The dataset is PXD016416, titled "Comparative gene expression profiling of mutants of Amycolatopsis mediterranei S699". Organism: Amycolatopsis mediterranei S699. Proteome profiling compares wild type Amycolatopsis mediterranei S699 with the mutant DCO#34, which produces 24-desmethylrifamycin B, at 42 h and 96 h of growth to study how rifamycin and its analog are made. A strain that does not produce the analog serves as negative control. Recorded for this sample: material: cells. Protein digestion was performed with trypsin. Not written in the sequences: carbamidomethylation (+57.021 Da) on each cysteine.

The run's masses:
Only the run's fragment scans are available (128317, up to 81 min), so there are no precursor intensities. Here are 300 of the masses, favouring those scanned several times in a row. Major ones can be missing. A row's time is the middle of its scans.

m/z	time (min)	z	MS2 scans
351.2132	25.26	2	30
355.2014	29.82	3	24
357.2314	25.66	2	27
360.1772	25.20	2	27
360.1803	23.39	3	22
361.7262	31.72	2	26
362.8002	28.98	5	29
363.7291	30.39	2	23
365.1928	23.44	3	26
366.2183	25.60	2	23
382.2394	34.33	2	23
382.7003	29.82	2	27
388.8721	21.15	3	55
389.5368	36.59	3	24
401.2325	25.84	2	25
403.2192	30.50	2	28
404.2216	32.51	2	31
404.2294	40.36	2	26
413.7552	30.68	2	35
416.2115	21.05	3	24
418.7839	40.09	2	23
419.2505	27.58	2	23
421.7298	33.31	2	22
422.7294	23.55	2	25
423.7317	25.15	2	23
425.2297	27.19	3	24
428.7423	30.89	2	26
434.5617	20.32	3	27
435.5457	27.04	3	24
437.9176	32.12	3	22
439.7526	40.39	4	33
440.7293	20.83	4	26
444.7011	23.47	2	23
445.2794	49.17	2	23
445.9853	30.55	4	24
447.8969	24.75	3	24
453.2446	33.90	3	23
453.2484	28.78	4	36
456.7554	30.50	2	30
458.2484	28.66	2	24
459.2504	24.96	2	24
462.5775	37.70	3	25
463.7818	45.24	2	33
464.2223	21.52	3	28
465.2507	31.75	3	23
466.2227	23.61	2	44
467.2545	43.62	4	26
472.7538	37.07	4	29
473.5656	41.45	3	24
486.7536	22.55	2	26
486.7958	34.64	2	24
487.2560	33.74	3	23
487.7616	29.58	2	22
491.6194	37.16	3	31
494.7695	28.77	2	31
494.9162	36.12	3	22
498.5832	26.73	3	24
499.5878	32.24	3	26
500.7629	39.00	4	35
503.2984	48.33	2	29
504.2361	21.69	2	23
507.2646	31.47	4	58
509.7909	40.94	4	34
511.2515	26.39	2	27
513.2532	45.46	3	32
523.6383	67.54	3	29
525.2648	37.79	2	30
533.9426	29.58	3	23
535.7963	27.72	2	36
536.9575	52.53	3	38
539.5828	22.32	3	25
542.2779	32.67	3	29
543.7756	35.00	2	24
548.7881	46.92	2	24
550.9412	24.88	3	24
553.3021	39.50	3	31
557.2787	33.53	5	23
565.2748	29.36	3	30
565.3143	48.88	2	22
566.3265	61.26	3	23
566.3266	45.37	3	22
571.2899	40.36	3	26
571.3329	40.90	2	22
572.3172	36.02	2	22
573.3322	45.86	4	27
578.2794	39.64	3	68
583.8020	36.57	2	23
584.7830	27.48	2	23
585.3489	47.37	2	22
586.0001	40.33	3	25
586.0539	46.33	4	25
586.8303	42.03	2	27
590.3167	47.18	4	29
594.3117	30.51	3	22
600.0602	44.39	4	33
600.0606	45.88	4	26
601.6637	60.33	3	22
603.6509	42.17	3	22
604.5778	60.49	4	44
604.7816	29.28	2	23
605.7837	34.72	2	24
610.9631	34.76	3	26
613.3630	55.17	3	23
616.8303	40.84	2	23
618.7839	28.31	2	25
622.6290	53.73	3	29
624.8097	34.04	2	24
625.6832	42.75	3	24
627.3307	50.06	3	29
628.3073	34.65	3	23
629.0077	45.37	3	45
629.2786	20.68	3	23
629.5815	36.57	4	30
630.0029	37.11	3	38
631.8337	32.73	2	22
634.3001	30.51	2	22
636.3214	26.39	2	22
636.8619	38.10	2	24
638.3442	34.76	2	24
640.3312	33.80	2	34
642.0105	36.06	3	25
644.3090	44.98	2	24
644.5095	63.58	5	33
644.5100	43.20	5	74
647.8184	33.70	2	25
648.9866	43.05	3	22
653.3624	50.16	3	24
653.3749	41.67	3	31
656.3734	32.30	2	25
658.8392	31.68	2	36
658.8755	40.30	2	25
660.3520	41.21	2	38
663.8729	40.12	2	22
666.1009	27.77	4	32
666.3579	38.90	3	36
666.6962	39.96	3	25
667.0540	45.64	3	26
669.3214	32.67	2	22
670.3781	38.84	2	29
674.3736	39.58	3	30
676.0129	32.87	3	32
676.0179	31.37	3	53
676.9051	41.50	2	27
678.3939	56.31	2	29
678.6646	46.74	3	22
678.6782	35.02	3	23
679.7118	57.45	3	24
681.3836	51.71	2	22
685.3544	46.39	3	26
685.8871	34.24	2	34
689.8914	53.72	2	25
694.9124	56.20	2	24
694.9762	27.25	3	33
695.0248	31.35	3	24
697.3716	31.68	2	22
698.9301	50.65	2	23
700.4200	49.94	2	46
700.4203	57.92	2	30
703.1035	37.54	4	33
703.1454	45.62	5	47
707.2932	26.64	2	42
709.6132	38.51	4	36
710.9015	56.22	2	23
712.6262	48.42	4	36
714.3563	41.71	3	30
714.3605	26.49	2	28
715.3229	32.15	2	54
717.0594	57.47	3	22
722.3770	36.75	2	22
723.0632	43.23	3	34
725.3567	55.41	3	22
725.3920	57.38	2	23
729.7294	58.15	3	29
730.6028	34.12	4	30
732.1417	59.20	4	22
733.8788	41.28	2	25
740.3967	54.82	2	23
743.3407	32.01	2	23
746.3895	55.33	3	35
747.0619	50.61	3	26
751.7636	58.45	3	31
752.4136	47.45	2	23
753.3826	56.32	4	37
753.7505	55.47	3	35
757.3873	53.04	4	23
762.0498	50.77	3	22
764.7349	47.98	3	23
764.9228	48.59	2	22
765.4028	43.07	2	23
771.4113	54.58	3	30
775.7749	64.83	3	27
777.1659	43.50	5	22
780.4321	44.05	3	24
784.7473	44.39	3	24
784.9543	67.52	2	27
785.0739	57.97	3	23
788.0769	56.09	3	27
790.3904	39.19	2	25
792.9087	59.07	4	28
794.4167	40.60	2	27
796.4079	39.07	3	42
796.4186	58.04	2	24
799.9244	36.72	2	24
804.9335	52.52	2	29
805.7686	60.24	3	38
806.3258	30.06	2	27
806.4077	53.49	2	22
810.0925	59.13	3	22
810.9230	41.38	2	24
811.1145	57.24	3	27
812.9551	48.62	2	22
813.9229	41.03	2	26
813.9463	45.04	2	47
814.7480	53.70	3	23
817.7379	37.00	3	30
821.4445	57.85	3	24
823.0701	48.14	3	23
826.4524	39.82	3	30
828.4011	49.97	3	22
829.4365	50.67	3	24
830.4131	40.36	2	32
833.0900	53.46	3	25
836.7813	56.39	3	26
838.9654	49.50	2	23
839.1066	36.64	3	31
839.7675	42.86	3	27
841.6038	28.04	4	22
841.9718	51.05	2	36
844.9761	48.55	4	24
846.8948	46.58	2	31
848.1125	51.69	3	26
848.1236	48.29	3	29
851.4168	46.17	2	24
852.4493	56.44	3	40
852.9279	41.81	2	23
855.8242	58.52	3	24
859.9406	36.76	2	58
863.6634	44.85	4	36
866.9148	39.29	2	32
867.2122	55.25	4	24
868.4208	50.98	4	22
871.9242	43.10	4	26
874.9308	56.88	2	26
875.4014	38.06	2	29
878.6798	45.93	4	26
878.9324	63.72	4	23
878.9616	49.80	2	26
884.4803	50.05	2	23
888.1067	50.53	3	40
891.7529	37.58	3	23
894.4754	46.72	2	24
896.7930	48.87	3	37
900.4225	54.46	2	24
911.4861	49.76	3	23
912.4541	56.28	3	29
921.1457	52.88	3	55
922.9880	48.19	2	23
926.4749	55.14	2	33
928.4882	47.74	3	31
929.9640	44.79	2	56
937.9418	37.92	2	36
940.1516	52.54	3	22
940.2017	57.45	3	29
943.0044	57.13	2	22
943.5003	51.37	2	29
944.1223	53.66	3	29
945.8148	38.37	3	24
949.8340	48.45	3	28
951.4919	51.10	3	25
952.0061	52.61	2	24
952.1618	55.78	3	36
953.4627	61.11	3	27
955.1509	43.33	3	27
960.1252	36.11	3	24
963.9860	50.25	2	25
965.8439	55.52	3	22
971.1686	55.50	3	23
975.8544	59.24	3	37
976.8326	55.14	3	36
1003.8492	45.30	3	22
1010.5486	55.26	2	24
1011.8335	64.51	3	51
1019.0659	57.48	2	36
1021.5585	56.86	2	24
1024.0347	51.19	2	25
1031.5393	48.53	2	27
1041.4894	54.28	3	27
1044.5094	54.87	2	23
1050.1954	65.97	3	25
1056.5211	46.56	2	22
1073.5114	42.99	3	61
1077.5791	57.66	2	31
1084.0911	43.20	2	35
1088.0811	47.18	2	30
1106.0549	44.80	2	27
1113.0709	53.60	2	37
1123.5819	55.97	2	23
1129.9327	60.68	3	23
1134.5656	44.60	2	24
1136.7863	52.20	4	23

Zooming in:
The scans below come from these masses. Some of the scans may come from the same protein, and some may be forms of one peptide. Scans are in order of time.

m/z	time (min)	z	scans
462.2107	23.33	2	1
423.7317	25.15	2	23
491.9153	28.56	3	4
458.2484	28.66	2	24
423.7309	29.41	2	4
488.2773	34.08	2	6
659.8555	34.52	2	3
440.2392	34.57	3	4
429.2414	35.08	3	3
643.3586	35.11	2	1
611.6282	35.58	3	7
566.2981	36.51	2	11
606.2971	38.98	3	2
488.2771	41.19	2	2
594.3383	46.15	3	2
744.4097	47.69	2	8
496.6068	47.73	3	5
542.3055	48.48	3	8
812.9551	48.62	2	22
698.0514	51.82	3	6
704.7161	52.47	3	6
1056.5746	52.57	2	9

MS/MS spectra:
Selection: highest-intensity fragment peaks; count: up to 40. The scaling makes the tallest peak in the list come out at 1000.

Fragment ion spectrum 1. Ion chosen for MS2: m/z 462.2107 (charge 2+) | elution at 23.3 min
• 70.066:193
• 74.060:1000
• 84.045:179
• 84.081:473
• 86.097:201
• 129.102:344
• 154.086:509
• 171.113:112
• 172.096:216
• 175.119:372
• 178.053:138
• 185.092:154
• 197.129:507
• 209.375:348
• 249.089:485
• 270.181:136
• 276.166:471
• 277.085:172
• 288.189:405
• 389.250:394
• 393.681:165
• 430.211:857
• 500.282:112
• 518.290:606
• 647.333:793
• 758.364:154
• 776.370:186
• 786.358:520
What each peak is: y1 +R (175.12) | y2 +T (276.17) | y3 +L (389.25) | y4 +E (518.29) | y5 +E (647.33) | y6 +E (776.37) | b2 +M(ox)E (277.09) | y4-H2O (500.28) | y6-H2O (758.36) | a2 (249.09) | precursor-CH4SO++ (430.21) | imm. T (74.06) | imm. E-H2O (84.05) | imm. L/I (86.10)
Shortlist:
1. M(ox)EEELTR (prob. 99%)

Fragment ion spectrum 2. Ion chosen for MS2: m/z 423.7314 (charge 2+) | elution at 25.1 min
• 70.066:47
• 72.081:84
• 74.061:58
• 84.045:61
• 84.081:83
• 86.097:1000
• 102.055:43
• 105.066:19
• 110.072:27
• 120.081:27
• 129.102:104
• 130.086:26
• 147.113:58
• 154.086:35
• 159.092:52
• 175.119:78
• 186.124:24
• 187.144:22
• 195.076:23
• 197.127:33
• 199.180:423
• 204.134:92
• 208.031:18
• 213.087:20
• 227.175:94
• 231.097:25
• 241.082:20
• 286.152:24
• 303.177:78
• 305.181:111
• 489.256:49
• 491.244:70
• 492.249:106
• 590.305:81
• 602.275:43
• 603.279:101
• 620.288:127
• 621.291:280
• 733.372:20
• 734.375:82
What each peak is: y1 +K (147.11) | y2 +G (204.13) | y3 +T (305.18) | y5 +GE (491.24) | y6 +E (620.29) | y7 +L (733.37) | b2 +LL (227.18) | y1-H2O (129.10) | y1-NH3 (130.09) | y2-H2O (186.12) | y6-H2O (602.28) | a2 (199.18) | int ET-H2O (213.09) | int ET (231.10) | imm. T (74.06) | imm. E-H2O (84.05) | imm. K-NH3 (84.08) | imm. L/I (86.10) | imm. E (102.06)
Shortlist:
1. LLEGETGK (prob. 99%)

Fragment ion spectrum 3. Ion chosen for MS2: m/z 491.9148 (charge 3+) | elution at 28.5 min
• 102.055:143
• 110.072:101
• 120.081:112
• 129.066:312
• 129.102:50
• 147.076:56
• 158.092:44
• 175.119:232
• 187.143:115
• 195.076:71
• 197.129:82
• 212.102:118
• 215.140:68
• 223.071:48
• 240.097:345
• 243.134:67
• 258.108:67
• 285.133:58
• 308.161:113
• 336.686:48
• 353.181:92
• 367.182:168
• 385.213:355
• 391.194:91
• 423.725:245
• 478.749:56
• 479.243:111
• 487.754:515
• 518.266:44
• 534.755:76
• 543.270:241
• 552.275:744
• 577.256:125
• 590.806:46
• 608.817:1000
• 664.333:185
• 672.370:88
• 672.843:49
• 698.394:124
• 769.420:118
What each peak is: y1 +R (175.12) | y3 +SE (391.19) | y5 +GE (577.26) | y6++ +R (367.18) | y7++ +L (423.73) | y8++ +Q (487.75) | y9++ +E (552.28) | y10++ +L (608.82) | y11++ +Q (672.84) | b2 +EQ (258.11) | y1-NH3 (158.09) | y8-H2O++ (478.75) | y8-NH3++ (479.24) | y9-H2O++ (543.27) | y11-NH3++ (664.33) | b2-H2O (240.10) | b3-H2O (353.18) | a1 (102.06) | int LE-CO (215.14) | int LE (243.13)
Shortlist:
1. EQLEQLRGESER (prob. 99%)

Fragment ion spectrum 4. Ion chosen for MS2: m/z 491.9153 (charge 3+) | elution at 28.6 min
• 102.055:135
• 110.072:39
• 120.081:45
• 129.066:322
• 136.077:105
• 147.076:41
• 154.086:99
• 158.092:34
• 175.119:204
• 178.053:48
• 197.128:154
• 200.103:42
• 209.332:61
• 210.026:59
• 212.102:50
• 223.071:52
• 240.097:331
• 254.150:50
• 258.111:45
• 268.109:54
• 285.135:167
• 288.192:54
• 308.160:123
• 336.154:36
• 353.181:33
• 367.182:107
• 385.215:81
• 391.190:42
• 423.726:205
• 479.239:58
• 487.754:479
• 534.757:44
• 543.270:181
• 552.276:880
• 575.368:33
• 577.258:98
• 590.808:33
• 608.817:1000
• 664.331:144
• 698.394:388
The same precursor as scan 3 and at about the same time. Shared peaks include that scan's y1, y3, y5, y6++, y7++, y8++, y9++ and y10++.
What each peak is: y1 +R (175.12) | y3 +SE (391.19) | y5 +GE (577.26) | y6++ +R (367.18) | y7++ +L (423.73) | y8++ +Q (487.75) | y9++ +E (552.28) | y10++ +L (608.82) | b2 +EQ (258.11) | y1-NH3 (158.09) | y8-NH3++ (479.24) | y9-H2O++ (543.27) | y11-NH3++ (664.33) | b2-H2O (240.10) | b3-H2O (353.18) | a1 (102.06)
Shortlist:
1. EQLEQLRGESER (prob. 99%)

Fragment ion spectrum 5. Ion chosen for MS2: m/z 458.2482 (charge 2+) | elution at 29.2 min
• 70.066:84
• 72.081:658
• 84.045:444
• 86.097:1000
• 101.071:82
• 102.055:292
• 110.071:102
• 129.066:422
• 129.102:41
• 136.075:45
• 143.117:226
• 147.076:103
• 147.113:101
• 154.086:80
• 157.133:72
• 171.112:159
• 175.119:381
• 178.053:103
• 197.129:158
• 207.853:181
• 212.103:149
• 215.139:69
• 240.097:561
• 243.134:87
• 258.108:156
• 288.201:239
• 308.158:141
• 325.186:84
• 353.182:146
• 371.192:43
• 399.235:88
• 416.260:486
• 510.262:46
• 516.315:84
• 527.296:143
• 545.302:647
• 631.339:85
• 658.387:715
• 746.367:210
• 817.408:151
What each peak is: y1 +R (175.12) | y2 +L (288.20) | y3 +Q (416.26) | y4 +E (545.30) | y5 +L (658.39) | b2 +EQ (258.11) | b3 +L (371.19) | y3-NH3 (399.24) | y4-H2O (527.30) | b2-H2O (240.10) | b3-H2O (353.18) | a1 (102.06) | int LE-CO (215.14) | int LE (243.13) | imm. E-H2O (84.05) | imm. L/I (86.10) | imm. Q (101.07)
Shortlist:
1. EQLEQLR (prob. 99%)
Apparently also in the isolation window: VADDLVER, charge 2, m/z 458.74; its peaks: b2 (171.11) | y4 (516.32) | y5 (631.34) | y6 (746.37) | y7 (817.41)

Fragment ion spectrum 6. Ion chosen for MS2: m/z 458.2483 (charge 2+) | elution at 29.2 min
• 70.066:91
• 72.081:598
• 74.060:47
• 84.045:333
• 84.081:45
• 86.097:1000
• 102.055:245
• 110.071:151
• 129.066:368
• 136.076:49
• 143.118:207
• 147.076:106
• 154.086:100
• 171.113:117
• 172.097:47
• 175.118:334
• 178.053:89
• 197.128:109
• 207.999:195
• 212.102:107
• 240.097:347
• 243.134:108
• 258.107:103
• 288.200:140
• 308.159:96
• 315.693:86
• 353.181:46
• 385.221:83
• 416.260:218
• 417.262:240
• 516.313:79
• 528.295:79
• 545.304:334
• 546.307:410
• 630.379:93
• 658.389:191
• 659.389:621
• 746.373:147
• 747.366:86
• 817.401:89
Same precursor as scan 5 and at about the same time. Recurring here: that scan's b2, y1, y2, y3, y4 and y5.
What each peak is: y1 +R (175.12) | y2 +L (288.20) | y3 +Q (416.26) | y4 +E (545.30) | y5 +L (658.39) | b2 +EQ (258.11) | b2-H2O (240.10) | b3-H2O (353.18) | a1 (102.06) | imm. E-H2O (84.05) | imm. L/I (86.10)
Shortlist:
1. EQLEQLR (prob. 99%)

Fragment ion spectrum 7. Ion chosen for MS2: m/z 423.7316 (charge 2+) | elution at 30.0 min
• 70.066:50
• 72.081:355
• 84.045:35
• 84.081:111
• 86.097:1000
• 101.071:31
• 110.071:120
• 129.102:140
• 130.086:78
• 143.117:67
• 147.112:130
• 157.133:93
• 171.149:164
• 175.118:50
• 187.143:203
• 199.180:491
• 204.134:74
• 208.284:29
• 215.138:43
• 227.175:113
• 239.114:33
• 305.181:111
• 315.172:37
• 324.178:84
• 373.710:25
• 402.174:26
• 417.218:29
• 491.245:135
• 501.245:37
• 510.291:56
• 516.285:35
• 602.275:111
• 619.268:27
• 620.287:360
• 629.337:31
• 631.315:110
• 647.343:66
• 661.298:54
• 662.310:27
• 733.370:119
The same precursor as scan 2, but 5 min later. Shared peaks include scan 2's b2, y1, y2, y3, y5, y6 and y7.
What each peak is: y1 +K (147.11) | y2 +G (204.13) | y3 +T (305.18) | y5 +GE (491.25) | y6 +E (620.29) | y7 +L (733.37) | b2 +LL (227.18) | y1-H2O (129.10) | y1-NH3 (130.09) | y6-H2O (602.28) | a2 (199.18) | imm. E-H2O (84.05) | imm. K-NH3 (84.08) | imm. L/I (86.10)
Shortlist:
1. LLEGETGK (prob. 99%)

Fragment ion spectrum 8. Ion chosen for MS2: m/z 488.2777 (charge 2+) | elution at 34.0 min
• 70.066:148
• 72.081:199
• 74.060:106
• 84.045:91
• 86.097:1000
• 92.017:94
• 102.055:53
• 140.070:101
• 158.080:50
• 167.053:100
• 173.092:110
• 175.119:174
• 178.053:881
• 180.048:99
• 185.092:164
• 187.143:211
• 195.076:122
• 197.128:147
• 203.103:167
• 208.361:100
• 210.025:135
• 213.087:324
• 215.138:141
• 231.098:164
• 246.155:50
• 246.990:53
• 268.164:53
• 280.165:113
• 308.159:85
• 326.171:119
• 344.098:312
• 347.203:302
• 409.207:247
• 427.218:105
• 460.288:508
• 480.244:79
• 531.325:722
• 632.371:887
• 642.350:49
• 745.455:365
What each peak is: y1 +R (175.12) | y2 +A (246.16) | y3 +T (347.20) | y4 +L (460.29) | y5 +A (531.33) | y6 +T (632.37) | y7 +L (745.46) | b2 +ET (231.10) | b2-H2O (213.09) | b3-H2O (326.17) | b4-H2O (427.22) | a1 (102.06) | a2 (203.10) | int TA (173.09) | int TL-CO (187.14) | int TL-H2O (197.13) | int TL (215.14) | imm. T (74.06) | imm. E-H2O (84.05) | imm. L/I (86.10)
Shortlist:
1. ETLTALTAR (prob. 99%)

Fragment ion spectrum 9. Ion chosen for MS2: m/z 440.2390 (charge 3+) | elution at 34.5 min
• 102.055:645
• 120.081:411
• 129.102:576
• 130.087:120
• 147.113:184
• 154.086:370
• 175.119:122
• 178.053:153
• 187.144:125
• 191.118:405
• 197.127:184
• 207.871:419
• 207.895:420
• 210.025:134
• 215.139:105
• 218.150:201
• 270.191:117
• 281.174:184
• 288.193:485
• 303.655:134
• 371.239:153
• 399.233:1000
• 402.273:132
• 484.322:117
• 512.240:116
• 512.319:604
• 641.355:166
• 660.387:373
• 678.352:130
What each peak is: y1 +K (147.11) | y2 +A (218.15) | y4 +AL (402.27) | y6 +EM(ox) (678.35) | b2 +RL (270.19) | b3 +E (399.23) | b4 +I (512.32) | b5 +E (641.36) | y1-H2O (129.10) | y1-NH3 (130.09) | b3-H2O++ (191.12) | a3 (371.24) | a4 (484.32) | imm. E (102.06)
Shortlist:
1. RLEIEEM(ox)ALAK (prob. 99%)

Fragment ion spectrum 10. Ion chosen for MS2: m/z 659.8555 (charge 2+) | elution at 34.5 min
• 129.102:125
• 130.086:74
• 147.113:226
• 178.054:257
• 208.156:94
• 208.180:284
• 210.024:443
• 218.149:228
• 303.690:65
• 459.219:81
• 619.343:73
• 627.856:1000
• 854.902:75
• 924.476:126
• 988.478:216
What each peak is: y1 +K (147.11) | y2 +A (218.15) | b7++ (459.22) | b8 +A (988.48) | y1-H2O (129.10) | y1-NH3 (130.09) | b8-CH4SO (924.48) | precursor-CH4SO++ (627.86)
Shortlist:
1. RLEIEEM(ox)ALAK (prob. 90%)

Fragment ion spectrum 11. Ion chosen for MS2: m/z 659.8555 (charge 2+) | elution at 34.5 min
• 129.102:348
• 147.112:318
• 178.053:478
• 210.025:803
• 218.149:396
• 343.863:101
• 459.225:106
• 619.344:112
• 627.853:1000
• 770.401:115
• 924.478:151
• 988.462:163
Same precursor as scan 10 and at about the same time. Shared peaks include that scan's b7++, b8, y1 and y2.
What each peak is: y1 +K (147.11) | y2 +A (218.15) | b6 (770.40) | b7++ +M(ox) (459.23) | b8 +A (988.46) | y1-H2O (129.10) | b8-CH4SO (924.48) | precursor-CH4SO++ (627.85)
Shortlist:
1. RLEIEEM(ox)ALAK (prob. 99%)

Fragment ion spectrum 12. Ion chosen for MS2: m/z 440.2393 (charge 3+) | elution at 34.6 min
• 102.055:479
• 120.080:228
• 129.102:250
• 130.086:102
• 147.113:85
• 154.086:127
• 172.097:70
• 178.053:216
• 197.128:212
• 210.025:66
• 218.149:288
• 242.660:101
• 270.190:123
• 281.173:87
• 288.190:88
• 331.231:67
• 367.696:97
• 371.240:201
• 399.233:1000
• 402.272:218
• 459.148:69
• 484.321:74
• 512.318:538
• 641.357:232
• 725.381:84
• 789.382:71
The same precursor as scan 9 and at about the same time. Recurring here: scan 9's b2, b3, b4, b5, y1, y2 and y4.
What each peak is: y1 +K (147.11) | y2 +A (218.15) | y3 +L (331.23) | y4 +A (402.27) | b2 +RL (270.19) | b3 +E (399.23) | b4 +I (512.32) | b5 +E (641.36) | y1-H2O (129.10) | y1-NH3 (130.09) | y7-H2O (789.38) | a3 (371.24) | a4 (484.32) | imm. E (102.06)
Shortlist:
1. RLEIEEM(ox)ALAK (prob. 99%)

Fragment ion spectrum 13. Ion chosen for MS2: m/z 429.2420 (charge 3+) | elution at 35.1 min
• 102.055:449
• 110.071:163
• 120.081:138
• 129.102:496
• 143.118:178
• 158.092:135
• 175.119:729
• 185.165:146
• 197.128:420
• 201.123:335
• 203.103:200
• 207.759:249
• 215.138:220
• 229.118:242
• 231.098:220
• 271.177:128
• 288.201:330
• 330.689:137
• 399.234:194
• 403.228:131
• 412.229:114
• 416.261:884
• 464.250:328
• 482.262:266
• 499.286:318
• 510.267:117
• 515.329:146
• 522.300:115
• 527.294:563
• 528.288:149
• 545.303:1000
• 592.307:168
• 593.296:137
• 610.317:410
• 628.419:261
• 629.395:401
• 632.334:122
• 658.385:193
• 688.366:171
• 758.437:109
Against scan 6, the neutral mass is about 370.22 Da heavier. The peaks in common include that scan's y1, y2, y3, y4 and y5.
What each peak is: y1 +R (175.12) | y2 +L (288.20) | y3 +Q (416.26) | y4 +E (545.30) | y5 +L (658.39) | y8++ +KEQ (522.30) | y1-NH3 (158.09) | y2-NH3 (271.18) | y3-NH3 (399.23) | y4-H2O (527.29) | b4-H2O (482.26) | b5-H2O (610.32) | a1 (102.06) | a2 (215.14) | int LKEQ (499.29)
Shortlist:
1. ELKEQLEQLR (prob. 99%)

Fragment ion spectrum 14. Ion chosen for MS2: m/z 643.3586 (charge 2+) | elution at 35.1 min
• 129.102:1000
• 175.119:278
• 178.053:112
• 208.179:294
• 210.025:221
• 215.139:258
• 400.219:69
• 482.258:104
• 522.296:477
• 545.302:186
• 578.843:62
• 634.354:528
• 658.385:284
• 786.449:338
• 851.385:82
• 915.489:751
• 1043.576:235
Same neutral mass as scan 13, at another charge and at about the same time. Shared peaks include scan 13's y1, y4, y5 and y8++.
What each peak is: y1 +R (175.12) | y4 +EQL (545.30) | y5 +L (658.39) | y6 +Q (786.45) | y7 +E (915.49) | y8 +K (1043.58) | y8++ (522.30) | y9++ +L (578.84) | b4-H2O (482.26) | a2 (215.14) | precursor-H2O++ (634.35)
Shortlist:
1. ELKEQLEQLR (prob. 99%)

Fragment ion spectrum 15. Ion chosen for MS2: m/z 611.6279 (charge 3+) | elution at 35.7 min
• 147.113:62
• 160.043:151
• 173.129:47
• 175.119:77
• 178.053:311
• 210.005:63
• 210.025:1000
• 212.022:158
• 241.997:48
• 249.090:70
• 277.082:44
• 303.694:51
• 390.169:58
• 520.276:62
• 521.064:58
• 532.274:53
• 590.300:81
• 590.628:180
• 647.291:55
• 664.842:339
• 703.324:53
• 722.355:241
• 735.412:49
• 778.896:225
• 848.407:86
What each peak is: y1 +R (175.12) | y4 +EVE (532.27) | y5 +D (647.29) | y11++ (664.84) | y12++ +D (722.36) | y13++ +I (778.90) | b2 +M(ox)E (277.08) | b3 +I (390.17) | a2 (249.09)
Shortlist:
1. M(ox)EIDSRPVEIDEVER (prob. 90%)

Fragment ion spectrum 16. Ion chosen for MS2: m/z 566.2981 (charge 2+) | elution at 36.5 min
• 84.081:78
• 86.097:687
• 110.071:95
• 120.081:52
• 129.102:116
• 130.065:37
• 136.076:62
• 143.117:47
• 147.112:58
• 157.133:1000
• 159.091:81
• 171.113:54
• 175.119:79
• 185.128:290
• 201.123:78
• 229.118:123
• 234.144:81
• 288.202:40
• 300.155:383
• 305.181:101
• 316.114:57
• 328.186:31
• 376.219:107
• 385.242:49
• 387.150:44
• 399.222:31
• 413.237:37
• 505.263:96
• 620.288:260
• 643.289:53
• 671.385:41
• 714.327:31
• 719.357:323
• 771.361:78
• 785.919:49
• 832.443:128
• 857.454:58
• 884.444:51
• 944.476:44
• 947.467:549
What each peak is: y1 +K (147.11) | y2 +S (234.14) | y3 +A (305.18) | y4 +A (376.22) | y5 +E (505.26) | y6 +D (620.29) | y7 +V (719.36) | y8 +L (832.44) | y9 +D (947.47) | b2 +AI (185.13) | b3 +D (300.16) | b4 +L (413.24) | y1-H2O (129.10) | a2 (157.13) | a4 (385.24) | int ID-CO (201.12) | int ID (229.12) | int DEA (316.11) | int DLV (328.19) | int DEAA (387.15) | imm. K-NH3 (84.08) | imm. L/I (86.10)
Shortlist:
1. AIDLVDEAASK (prob. 99%)

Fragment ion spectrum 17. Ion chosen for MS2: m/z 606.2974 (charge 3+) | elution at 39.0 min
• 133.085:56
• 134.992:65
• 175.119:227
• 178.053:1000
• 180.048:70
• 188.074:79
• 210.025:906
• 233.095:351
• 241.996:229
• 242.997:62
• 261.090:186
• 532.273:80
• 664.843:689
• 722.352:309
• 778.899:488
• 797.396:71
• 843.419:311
Against scan 15, the neutral mass is about 15.99 Da lighter. Recurring here: that scan's y1, y4, y11++, y12++ and y13++. Moved by the same mass: that scan's b2 to 261.09.
What each peak is: y1 +R (175.12) | y4 +EVE (532.27) | y11++ (664.84) | y12++ +D (722.35) | y13++ +I (778.90) | y14++ +E (843.42) | b2 +ME (261.09) | a2 (233.10)
Shortlist:
1. MEIDSRPVEIDEVER (prob. 90%)

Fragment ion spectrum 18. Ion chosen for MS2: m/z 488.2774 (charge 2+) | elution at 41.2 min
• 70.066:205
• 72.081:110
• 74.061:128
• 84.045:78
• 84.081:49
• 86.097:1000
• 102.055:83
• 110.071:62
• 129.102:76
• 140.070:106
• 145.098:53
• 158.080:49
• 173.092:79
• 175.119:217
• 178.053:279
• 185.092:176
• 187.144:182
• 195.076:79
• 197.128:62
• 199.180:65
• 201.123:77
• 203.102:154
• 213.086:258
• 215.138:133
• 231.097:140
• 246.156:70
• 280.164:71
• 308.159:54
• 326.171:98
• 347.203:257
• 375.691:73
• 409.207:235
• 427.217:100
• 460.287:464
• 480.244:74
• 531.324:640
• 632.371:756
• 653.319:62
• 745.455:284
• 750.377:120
Same precursor as scan 8, but 7 min later. Shared peaks include scan 8's b2, y1, y2, y3, y4, y5, y6 and y7.
What each peak is: y1 +R (175.12) | y2 +A (246.16) | y3 +T (347.20) | y4 +L (460.29) | y5 +A (531.32) | y6 +T (632.37) | y7 +L (745.46) | b2 +ET (231.10) | b2-H2O (213.09) | b3-H2O (326.17) | b4-H2O (427.22) | a1 (102.06) | a2 (203.10) | int TA-CO (145.10) | int TA (173.09) | int TL-CO (187.14) | int TL-H2O (197.13) | int TL (215.14) | imm. T (74.06) | imm. E-H2O (84.05) | imm. L/I (86.10)
Shortlist:
1. ETLTALTAR (prob. 99%)

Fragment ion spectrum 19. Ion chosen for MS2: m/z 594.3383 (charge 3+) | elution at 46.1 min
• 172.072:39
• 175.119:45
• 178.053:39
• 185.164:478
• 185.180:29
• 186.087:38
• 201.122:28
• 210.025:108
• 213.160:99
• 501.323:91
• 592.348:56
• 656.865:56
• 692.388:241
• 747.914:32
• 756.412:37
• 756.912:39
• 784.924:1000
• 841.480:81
What each peak is: y1 +R (175.12) | y4 +AVR (501.32) | y11++ (592.35) | y12++ +E (656.87) | y13++ +A (692.39) | y14++ +Q (756.41) | y15++ +G (784.92) | y16++ +I (841.48) | b2 +VI (213.16) | y14-NH3++ (747.91) | a2 (185.16) | int GQ (186.09) | y14++ isotope (756.91)
Shortlist:
1. VIGQAEAVQVVADAVRR (prob. 99%)

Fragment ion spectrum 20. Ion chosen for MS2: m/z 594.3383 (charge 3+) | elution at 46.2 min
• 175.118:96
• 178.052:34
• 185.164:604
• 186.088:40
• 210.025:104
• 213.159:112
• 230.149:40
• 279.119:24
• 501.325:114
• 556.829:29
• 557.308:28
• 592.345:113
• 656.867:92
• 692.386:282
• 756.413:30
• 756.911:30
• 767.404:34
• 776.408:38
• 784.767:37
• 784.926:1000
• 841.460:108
Same precursor as scan 19 and at about the same time. Recurring here: that scan's y1, y4, y11++, y12++, y13++, y14++, y15++ and y16++.
What each peak is: y1 +R (175.12) | y4 +AVR (501.33) | y10++ (556.83) | y11++ +A (592.35) | y12++ +E (656.87) | y13++ +A (692.39) | y14++ +Q (756.41) | y15++ +G (784.93) | y16++ +I (841.46) | b2 +VI (213.16) | y15-NH3++ (776.41) | a2 (185.16) | int GQ (186.09) | y14++ isotope (756.91)
Shortlist:
1. VIGQAEAVQVVADAVRR (prob. 99%)

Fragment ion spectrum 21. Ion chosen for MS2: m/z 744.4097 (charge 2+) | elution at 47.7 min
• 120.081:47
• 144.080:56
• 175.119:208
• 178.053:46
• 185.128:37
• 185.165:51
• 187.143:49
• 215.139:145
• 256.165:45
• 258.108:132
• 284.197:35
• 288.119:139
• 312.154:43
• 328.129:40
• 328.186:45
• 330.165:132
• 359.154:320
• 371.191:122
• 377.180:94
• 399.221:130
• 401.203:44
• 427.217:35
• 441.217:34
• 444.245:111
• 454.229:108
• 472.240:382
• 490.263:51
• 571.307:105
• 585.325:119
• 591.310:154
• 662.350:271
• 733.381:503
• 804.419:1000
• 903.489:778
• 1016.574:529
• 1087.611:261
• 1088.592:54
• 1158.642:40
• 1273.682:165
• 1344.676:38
What each peak is: y1 +R (175.12) | y3 +SD (377.18) | y4 +L (490.26) | y5 +T (591.31) | y6 +A (662.35) | y7 +A (733.38) | y8 +A (804.42) | y9 +V (903.49) | y10 +L (1016.57) | y11 +A (1087.61) | y12 +A (1158.64) | y13 +D (1273.68) | b2 +IT (215.14) | b3 +D (330.17) | b4 +A (401.20) | b5 +A (472.24) | b6 +L (585.33) | b3-H2O (312.15) | b5-H2O (454.23) | a2 (187.14) | a5 (444.25) | int AL (185.13) | int AAL (256.17) | int DAA (258.11) | int ALV (284.20) | int TDA (288.12) | int TDAA (359.15) | int DAAL (371.19)
Shortlist:
1. ITDAALVAAATLSDR (prob. 99%)

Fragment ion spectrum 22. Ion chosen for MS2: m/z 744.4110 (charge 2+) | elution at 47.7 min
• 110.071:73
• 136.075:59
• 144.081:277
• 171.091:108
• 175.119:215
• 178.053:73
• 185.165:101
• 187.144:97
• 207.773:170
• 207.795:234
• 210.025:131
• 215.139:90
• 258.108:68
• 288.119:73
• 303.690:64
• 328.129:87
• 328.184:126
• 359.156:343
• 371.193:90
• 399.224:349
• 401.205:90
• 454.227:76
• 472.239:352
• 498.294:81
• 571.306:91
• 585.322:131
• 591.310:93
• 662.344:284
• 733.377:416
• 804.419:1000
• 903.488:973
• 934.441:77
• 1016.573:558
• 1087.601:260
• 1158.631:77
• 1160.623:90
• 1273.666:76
Same precursor as scan 21 and at about the same time. The peaks in common include that scan's y5, y6, y7, y8, y9, y10, y11 and y13.
What each peak is: y1 +R (175.12) | y5 (591.31) | y6 +A (662.34) | y7 +A (733.38) | y8 +A (804.42) | y9 +V (903.49) | y10 +L (1016.57) | y11 +A (1087.60) | y13 +DA (1273.67) | b2 +IT (215.14) | b4 +DA (401.21) | b5 +A (472.24) | b6 +L (585.32) | b5-H2O (454.23) | a2 (187.14) | int DAA (258.11) | int TDA (288.12) | int TDAA (359.16) | int DAAL (371.19)
Shortlist:
1. ITDAALVAAATLSDR (prob. 99%)

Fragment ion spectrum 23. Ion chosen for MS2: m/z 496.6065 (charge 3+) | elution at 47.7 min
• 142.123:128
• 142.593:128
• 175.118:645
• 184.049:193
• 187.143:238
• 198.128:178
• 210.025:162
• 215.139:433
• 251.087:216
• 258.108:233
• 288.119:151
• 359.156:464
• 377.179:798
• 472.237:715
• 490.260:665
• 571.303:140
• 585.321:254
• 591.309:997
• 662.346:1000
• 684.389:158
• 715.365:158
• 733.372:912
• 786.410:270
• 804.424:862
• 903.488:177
The same neutral mass as scan 21, in a different charge state and at about the same time. Recurring here: that scan's y1, y3, y4, y5, y6, y7, y8 and y9.
What each peak is: y1 +R (175.12) | y3 +SD (377.18) | y4 +L (490.26) | y5 +T (591.31) | y6 +A (662.35) | y7 +A (733.37) | y8 +A (804.42) | y9 +V (903.49) | b2 +IT (215.14) | b5 +DAA (472.24) | b6 +L (585.32) | b7 +V (684.39) | y7-H2O (715.37) | y8-H2O (786.41) | y12-NH3++ (571.30) | a2 (187.14) | int DAA (258.11) | int TDA (288.12) | int TDAA (359.16)
Shortlist:
1. ITDAALVAAATLSDR (prob. 99%)

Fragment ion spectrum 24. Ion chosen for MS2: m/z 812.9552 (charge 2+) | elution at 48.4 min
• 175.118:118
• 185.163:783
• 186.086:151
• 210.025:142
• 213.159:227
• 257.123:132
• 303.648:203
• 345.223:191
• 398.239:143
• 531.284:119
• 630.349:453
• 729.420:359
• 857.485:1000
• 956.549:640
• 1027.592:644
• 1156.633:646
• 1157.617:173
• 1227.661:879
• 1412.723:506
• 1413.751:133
Compared with scan 19, this peptide measures about 156.10 Da lighter. The peaks in common include that scan's b2 and y1. Moved by the same mass: scan 19's y4 to 345.22 (y3 here).
What each peak is: y1 +R (175.12) | y3 +AV (345.22) | y5 +AD (531.28) | y6 +V (630.35) | y7 +V (729.42) | y8 +Q (857.49) | y9 +V (956.55) | y10 +A (1027.59) | y11 +E (1156.63) | y12 +A (1227.66) | y14 +GQ (1412.72) | b2 +VI (213.16) | b4 +GQ (398.24) | a2 (185.16) | int GQ (186.09) | int GQA (257.12)
Shortlist:
1. VIGQAEAVQVVADAVR (prob. 99%)

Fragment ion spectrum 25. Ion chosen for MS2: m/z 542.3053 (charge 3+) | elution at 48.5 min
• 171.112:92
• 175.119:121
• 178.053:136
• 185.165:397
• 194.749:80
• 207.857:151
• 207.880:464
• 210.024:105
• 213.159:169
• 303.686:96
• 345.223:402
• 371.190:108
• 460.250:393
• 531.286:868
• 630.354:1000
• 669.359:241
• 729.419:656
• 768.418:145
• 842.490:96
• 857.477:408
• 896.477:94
Same neutral mass as scan 24, at another charge and at about the same time. The peaks in common include scan 24's b2, y1, y3, y5, y6, y7 and y8.
What each peak is: y1 +R (175.12) | y3 +AV (345.22) | y4 +D (460.25) | y5 +A (531.29) | y6 +V (630.35) | y7 +V (729.42) | y8 +Q (857.48) | b2 +VI (213.16) | b7 (669.36) | b8 +V (768.42) | b9 +Q (896.48) | a2 (185.17) | int IG (171.11) | int AEAV (371.19)
Shortlist:
1. VIGQAEAVQVVADAVR (prob. 99%)

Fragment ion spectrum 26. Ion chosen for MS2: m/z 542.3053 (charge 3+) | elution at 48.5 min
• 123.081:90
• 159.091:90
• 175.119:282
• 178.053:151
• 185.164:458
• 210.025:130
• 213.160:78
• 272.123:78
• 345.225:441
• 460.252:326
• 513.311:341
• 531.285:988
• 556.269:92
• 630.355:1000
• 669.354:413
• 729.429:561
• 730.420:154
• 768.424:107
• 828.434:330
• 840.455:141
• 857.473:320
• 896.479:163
Same precursor as scan 25 and at about the same time. Shared peaks include that scan's b9, y1, y3, y4, y5, y6, y7 and y8.
What each peak is: y1 +R (175.12) | y3 +AV (345.23) | y4 +D (460.25) | y5 +A (531.29) | y6 +V (630.36) | y7 +V (729.43) | y8 +Q (857.47) | b2 +VI (213.16) | b7 (669.35) | b8 +V (768.42) | b9 +Q (896.48) | y8-NH3 (840.46) | a2 (185.16) | int AEA (272.12)
Shortlist:
1. VIGQAEAVQVVADAVR (prob. 99%)

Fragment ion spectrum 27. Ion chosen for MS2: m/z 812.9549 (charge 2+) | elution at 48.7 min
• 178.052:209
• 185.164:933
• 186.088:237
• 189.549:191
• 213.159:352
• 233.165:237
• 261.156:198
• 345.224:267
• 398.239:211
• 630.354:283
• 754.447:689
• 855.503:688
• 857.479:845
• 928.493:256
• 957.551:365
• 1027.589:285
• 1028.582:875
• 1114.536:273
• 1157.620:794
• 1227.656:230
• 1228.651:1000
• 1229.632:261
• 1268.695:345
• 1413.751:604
The same precursor as scan 24 and at about the same time. Recurring here: scan 24's b2, b4, y3, y6, y8, y10 and y12.
What each peak is: y3 +AVR (345.22) | y6 +VAD (630.35) | y8 +QV (857.48) | y10 +AV (1027.59) | y12 +AE (1227.66) | b2 +VI (213.16) | b4 +GQ (398.24) | a2 (185.16)
Shortlist:
1. VIGQAEAVQVVADAVR (prob. 90%)

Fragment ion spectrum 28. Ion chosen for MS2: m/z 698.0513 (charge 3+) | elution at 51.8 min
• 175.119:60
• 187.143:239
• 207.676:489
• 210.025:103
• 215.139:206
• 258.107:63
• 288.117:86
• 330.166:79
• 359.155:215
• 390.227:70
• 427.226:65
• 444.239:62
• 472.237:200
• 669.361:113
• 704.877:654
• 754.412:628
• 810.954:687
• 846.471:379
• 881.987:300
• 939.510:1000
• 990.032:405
Against scan 22, this peptide measures about 604.32 Da heavier. Recurring here: scan 22's b2, b5 and y1.
What each peak is: y1 +R (175.12) | y6++ (390.23) | y12++ (669.36) | y13++ +A (704.88) | y14++ +V (754.41) | y15++ +L (810.95) | y16++ +A (846.47) | y17++ +A (881.99) | y18++ +D (939.51) | y19++ +T (990.03) | b2 +IT (215.14) | b3 +D (330.17) | b5 +AA (472.24) | a2 (187.14) | int DAA (258.11) | int TDA (288.12) | int TDAA (359.16)
Shortlist:
1. ITDAALVAAATLSDRYITAR (prob. 99%)

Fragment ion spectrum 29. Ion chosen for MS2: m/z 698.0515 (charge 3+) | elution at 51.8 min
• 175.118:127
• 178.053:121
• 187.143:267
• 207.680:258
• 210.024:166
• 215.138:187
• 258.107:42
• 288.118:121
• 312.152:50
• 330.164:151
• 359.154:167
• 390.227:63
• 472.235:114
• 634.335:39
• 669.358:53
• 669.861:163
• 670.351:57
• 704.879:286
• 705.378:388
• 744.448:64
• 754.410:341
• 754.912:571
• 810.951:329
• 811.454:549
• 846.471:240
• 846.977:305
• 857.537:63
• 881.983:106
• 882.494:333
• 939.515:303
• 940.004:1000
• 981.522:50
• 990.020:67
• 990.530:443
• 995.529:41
The same precursor as scan 28 and at about the same time. The peaks in common include that scan's y6++, y12++, y13++, y14++, y15++, y16++, y17++ and y19++.
What each peak is: y1 +R (175.12) | y6++ (390.23) | y12++ (669.36) | y13++ +A (704.88) | y14++ +V (754.41) | y15++ +L (810.95) | y16++ +A (846.47) | y17++ +A (881.98) | y19++ +TD (990.02) | b2 +IT (215.14) | b3 +D (330.16) | b5 +AA (472.24) | b3-H2O (312.15) | a2 (187.14) | int DAA (258.11) | int TDA (288.12) | int TDAA (359.15) | y13++ isotope (705.38) | y14++ isotope (754.91) | y15++ isotope (811.45) | y16++ isotope (846.98)
Shortlist:
1. ITDAALVAAATLSDRYITAR (prob. 99%)

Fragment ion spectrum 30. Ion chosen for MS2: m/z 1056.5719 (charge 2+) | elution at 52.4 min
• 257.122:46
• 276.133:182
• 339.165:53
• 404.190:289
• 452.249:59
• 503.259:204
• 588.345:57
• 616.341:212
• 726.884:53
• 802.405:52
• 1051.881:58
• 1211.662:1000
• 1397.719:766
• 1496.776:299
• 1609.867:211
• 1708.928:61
What each peak is: y11 (1211.66) | y13 +GE (1397.72) | y14 +V (1496.78) | y15 +L (1609.87) | y16 +V (1708.93) | b2 +FQ (276.13) | b3 +Q (404.19) | b4 +V (503.26) | b5 +L (616.34) | a5 (588.35) | int QQ (257.12)
Shortlist:
1. FQQVLVGEPSPEDTIAILR (prob. 90%)

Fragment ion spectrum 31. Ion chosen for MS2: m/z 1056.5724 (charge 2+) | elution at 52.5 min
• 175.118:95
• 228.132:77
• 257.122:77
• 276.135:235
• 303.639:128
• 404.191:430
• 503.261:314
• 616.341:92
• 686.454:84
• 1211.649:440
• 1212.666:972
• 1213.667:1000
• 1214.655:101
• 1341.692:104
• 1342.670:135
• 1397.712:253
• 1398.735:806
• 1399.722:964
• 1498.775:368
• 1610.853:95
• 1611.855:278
Same precursor as scan 30 and at about the same time. The peaks in common include that scan's b2, b3, b4, b5, y11 and y13.
What each peak is: y1 +R (175.12) | y6 (686.45) | y11 (1211.65) | y13 +GE (1397.71) | b2 +FQ (276.14) | b3 +Q (404.19) | b4 +V (503.26) | b5 +L (616.34)
Shortlist:
1. FQQVLVGEPSPEDTIAILR (prob. 90%)

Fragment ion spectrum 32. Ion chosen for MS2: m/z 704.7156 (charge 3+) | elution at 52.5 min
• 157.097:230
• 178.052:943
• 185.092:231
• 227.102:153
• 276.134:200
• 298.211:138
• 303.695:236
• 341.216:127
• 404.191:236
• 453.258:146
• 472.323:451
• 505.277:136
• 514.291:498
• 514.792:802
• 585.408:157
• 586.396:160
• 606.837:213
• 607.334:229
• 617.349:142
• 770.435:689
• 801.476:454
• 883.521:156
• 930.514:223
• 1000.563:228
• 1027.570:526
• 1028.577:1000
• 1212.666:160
What each peak is: y4 (472.32) | y5 +I (585.41) | y7 +DT (801.48) | y8 +E (930.51) | y9 +P (1027.57) | y9++ (514.29) | b2 +FQ (276.13) | b3 +Q (404.19) | int IAI (298.21) | int QVL (341.22)
Shortlist:
1. FQQVLVGEPSPEDTIAILR (prob. 90%)

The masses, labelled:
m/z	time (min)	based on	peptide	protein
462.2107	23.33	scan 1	M(ox)EEELTR	clpB
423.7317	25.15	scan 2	LLEGETGK	clpB
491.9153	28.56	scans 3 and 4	EQLEQLRGESER	clpB
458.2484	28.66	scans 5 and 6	EQLEQLR	clpB
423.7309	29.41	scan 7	LLEGETGK	clpB
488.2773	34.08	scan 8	ETLTALTAR	clpB
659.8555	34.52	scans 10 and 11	RLEIEEM(ox)ALAK	clpB
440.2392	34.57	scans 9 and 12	RLEIEEM(ox)ALAK	clpB
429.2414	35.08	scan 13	ELKEQLEQLR	clpB
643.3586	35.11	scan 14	ELKEQLEQLR	clpB
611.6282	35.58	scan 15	M(ox)EIDSRPVEIDEVER	clpB
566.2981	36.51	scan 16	AIDLVDEAASK	clpB
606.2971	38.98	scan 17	MEIDSRPVEIDEVER	clpB
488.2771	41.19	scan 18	ETLTALTAR	clpB
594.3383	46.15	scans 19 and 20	VIGQAEAVQVVADAVRR	clpB
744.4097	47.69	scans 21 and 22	ITDAALVAAATLSDR	clpB
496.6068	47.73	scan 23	ITDAALVAAATLSDR	clpB
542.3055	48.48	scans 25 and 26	VIGQAEAVQVVADAVR	clpB
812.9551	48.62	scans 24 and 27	VIGQAEAVQVVADAVR	clpB
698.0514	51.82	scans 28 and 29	ITDAALVAAATLSDRYITAR	clpB
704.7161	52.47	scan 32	FQQVLVGEPSPEDTIAILR	clpB
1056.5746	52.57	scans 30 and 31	FQQVLVGEPSPEDTIAILR	clpB

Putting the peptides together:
- Scans 1, 2, 3, 4, 5, 6, 7, 8, 9, 10, 11, 12, 13, 14, 15, 16, 17, 18, 19, 20, 21, 22, 23, 24, 25, 26, 27, 28, 29, 30, 31 and 32: 14 peptides of Chaperone protein ClpB (clpB, A0A9R0P8C6). These scans cover residues 336-354, 368-387, 393-403, 406-420, 424-434, 456-464, 477-491, 556-563, 567-573 and 575-591 of its 865 residues.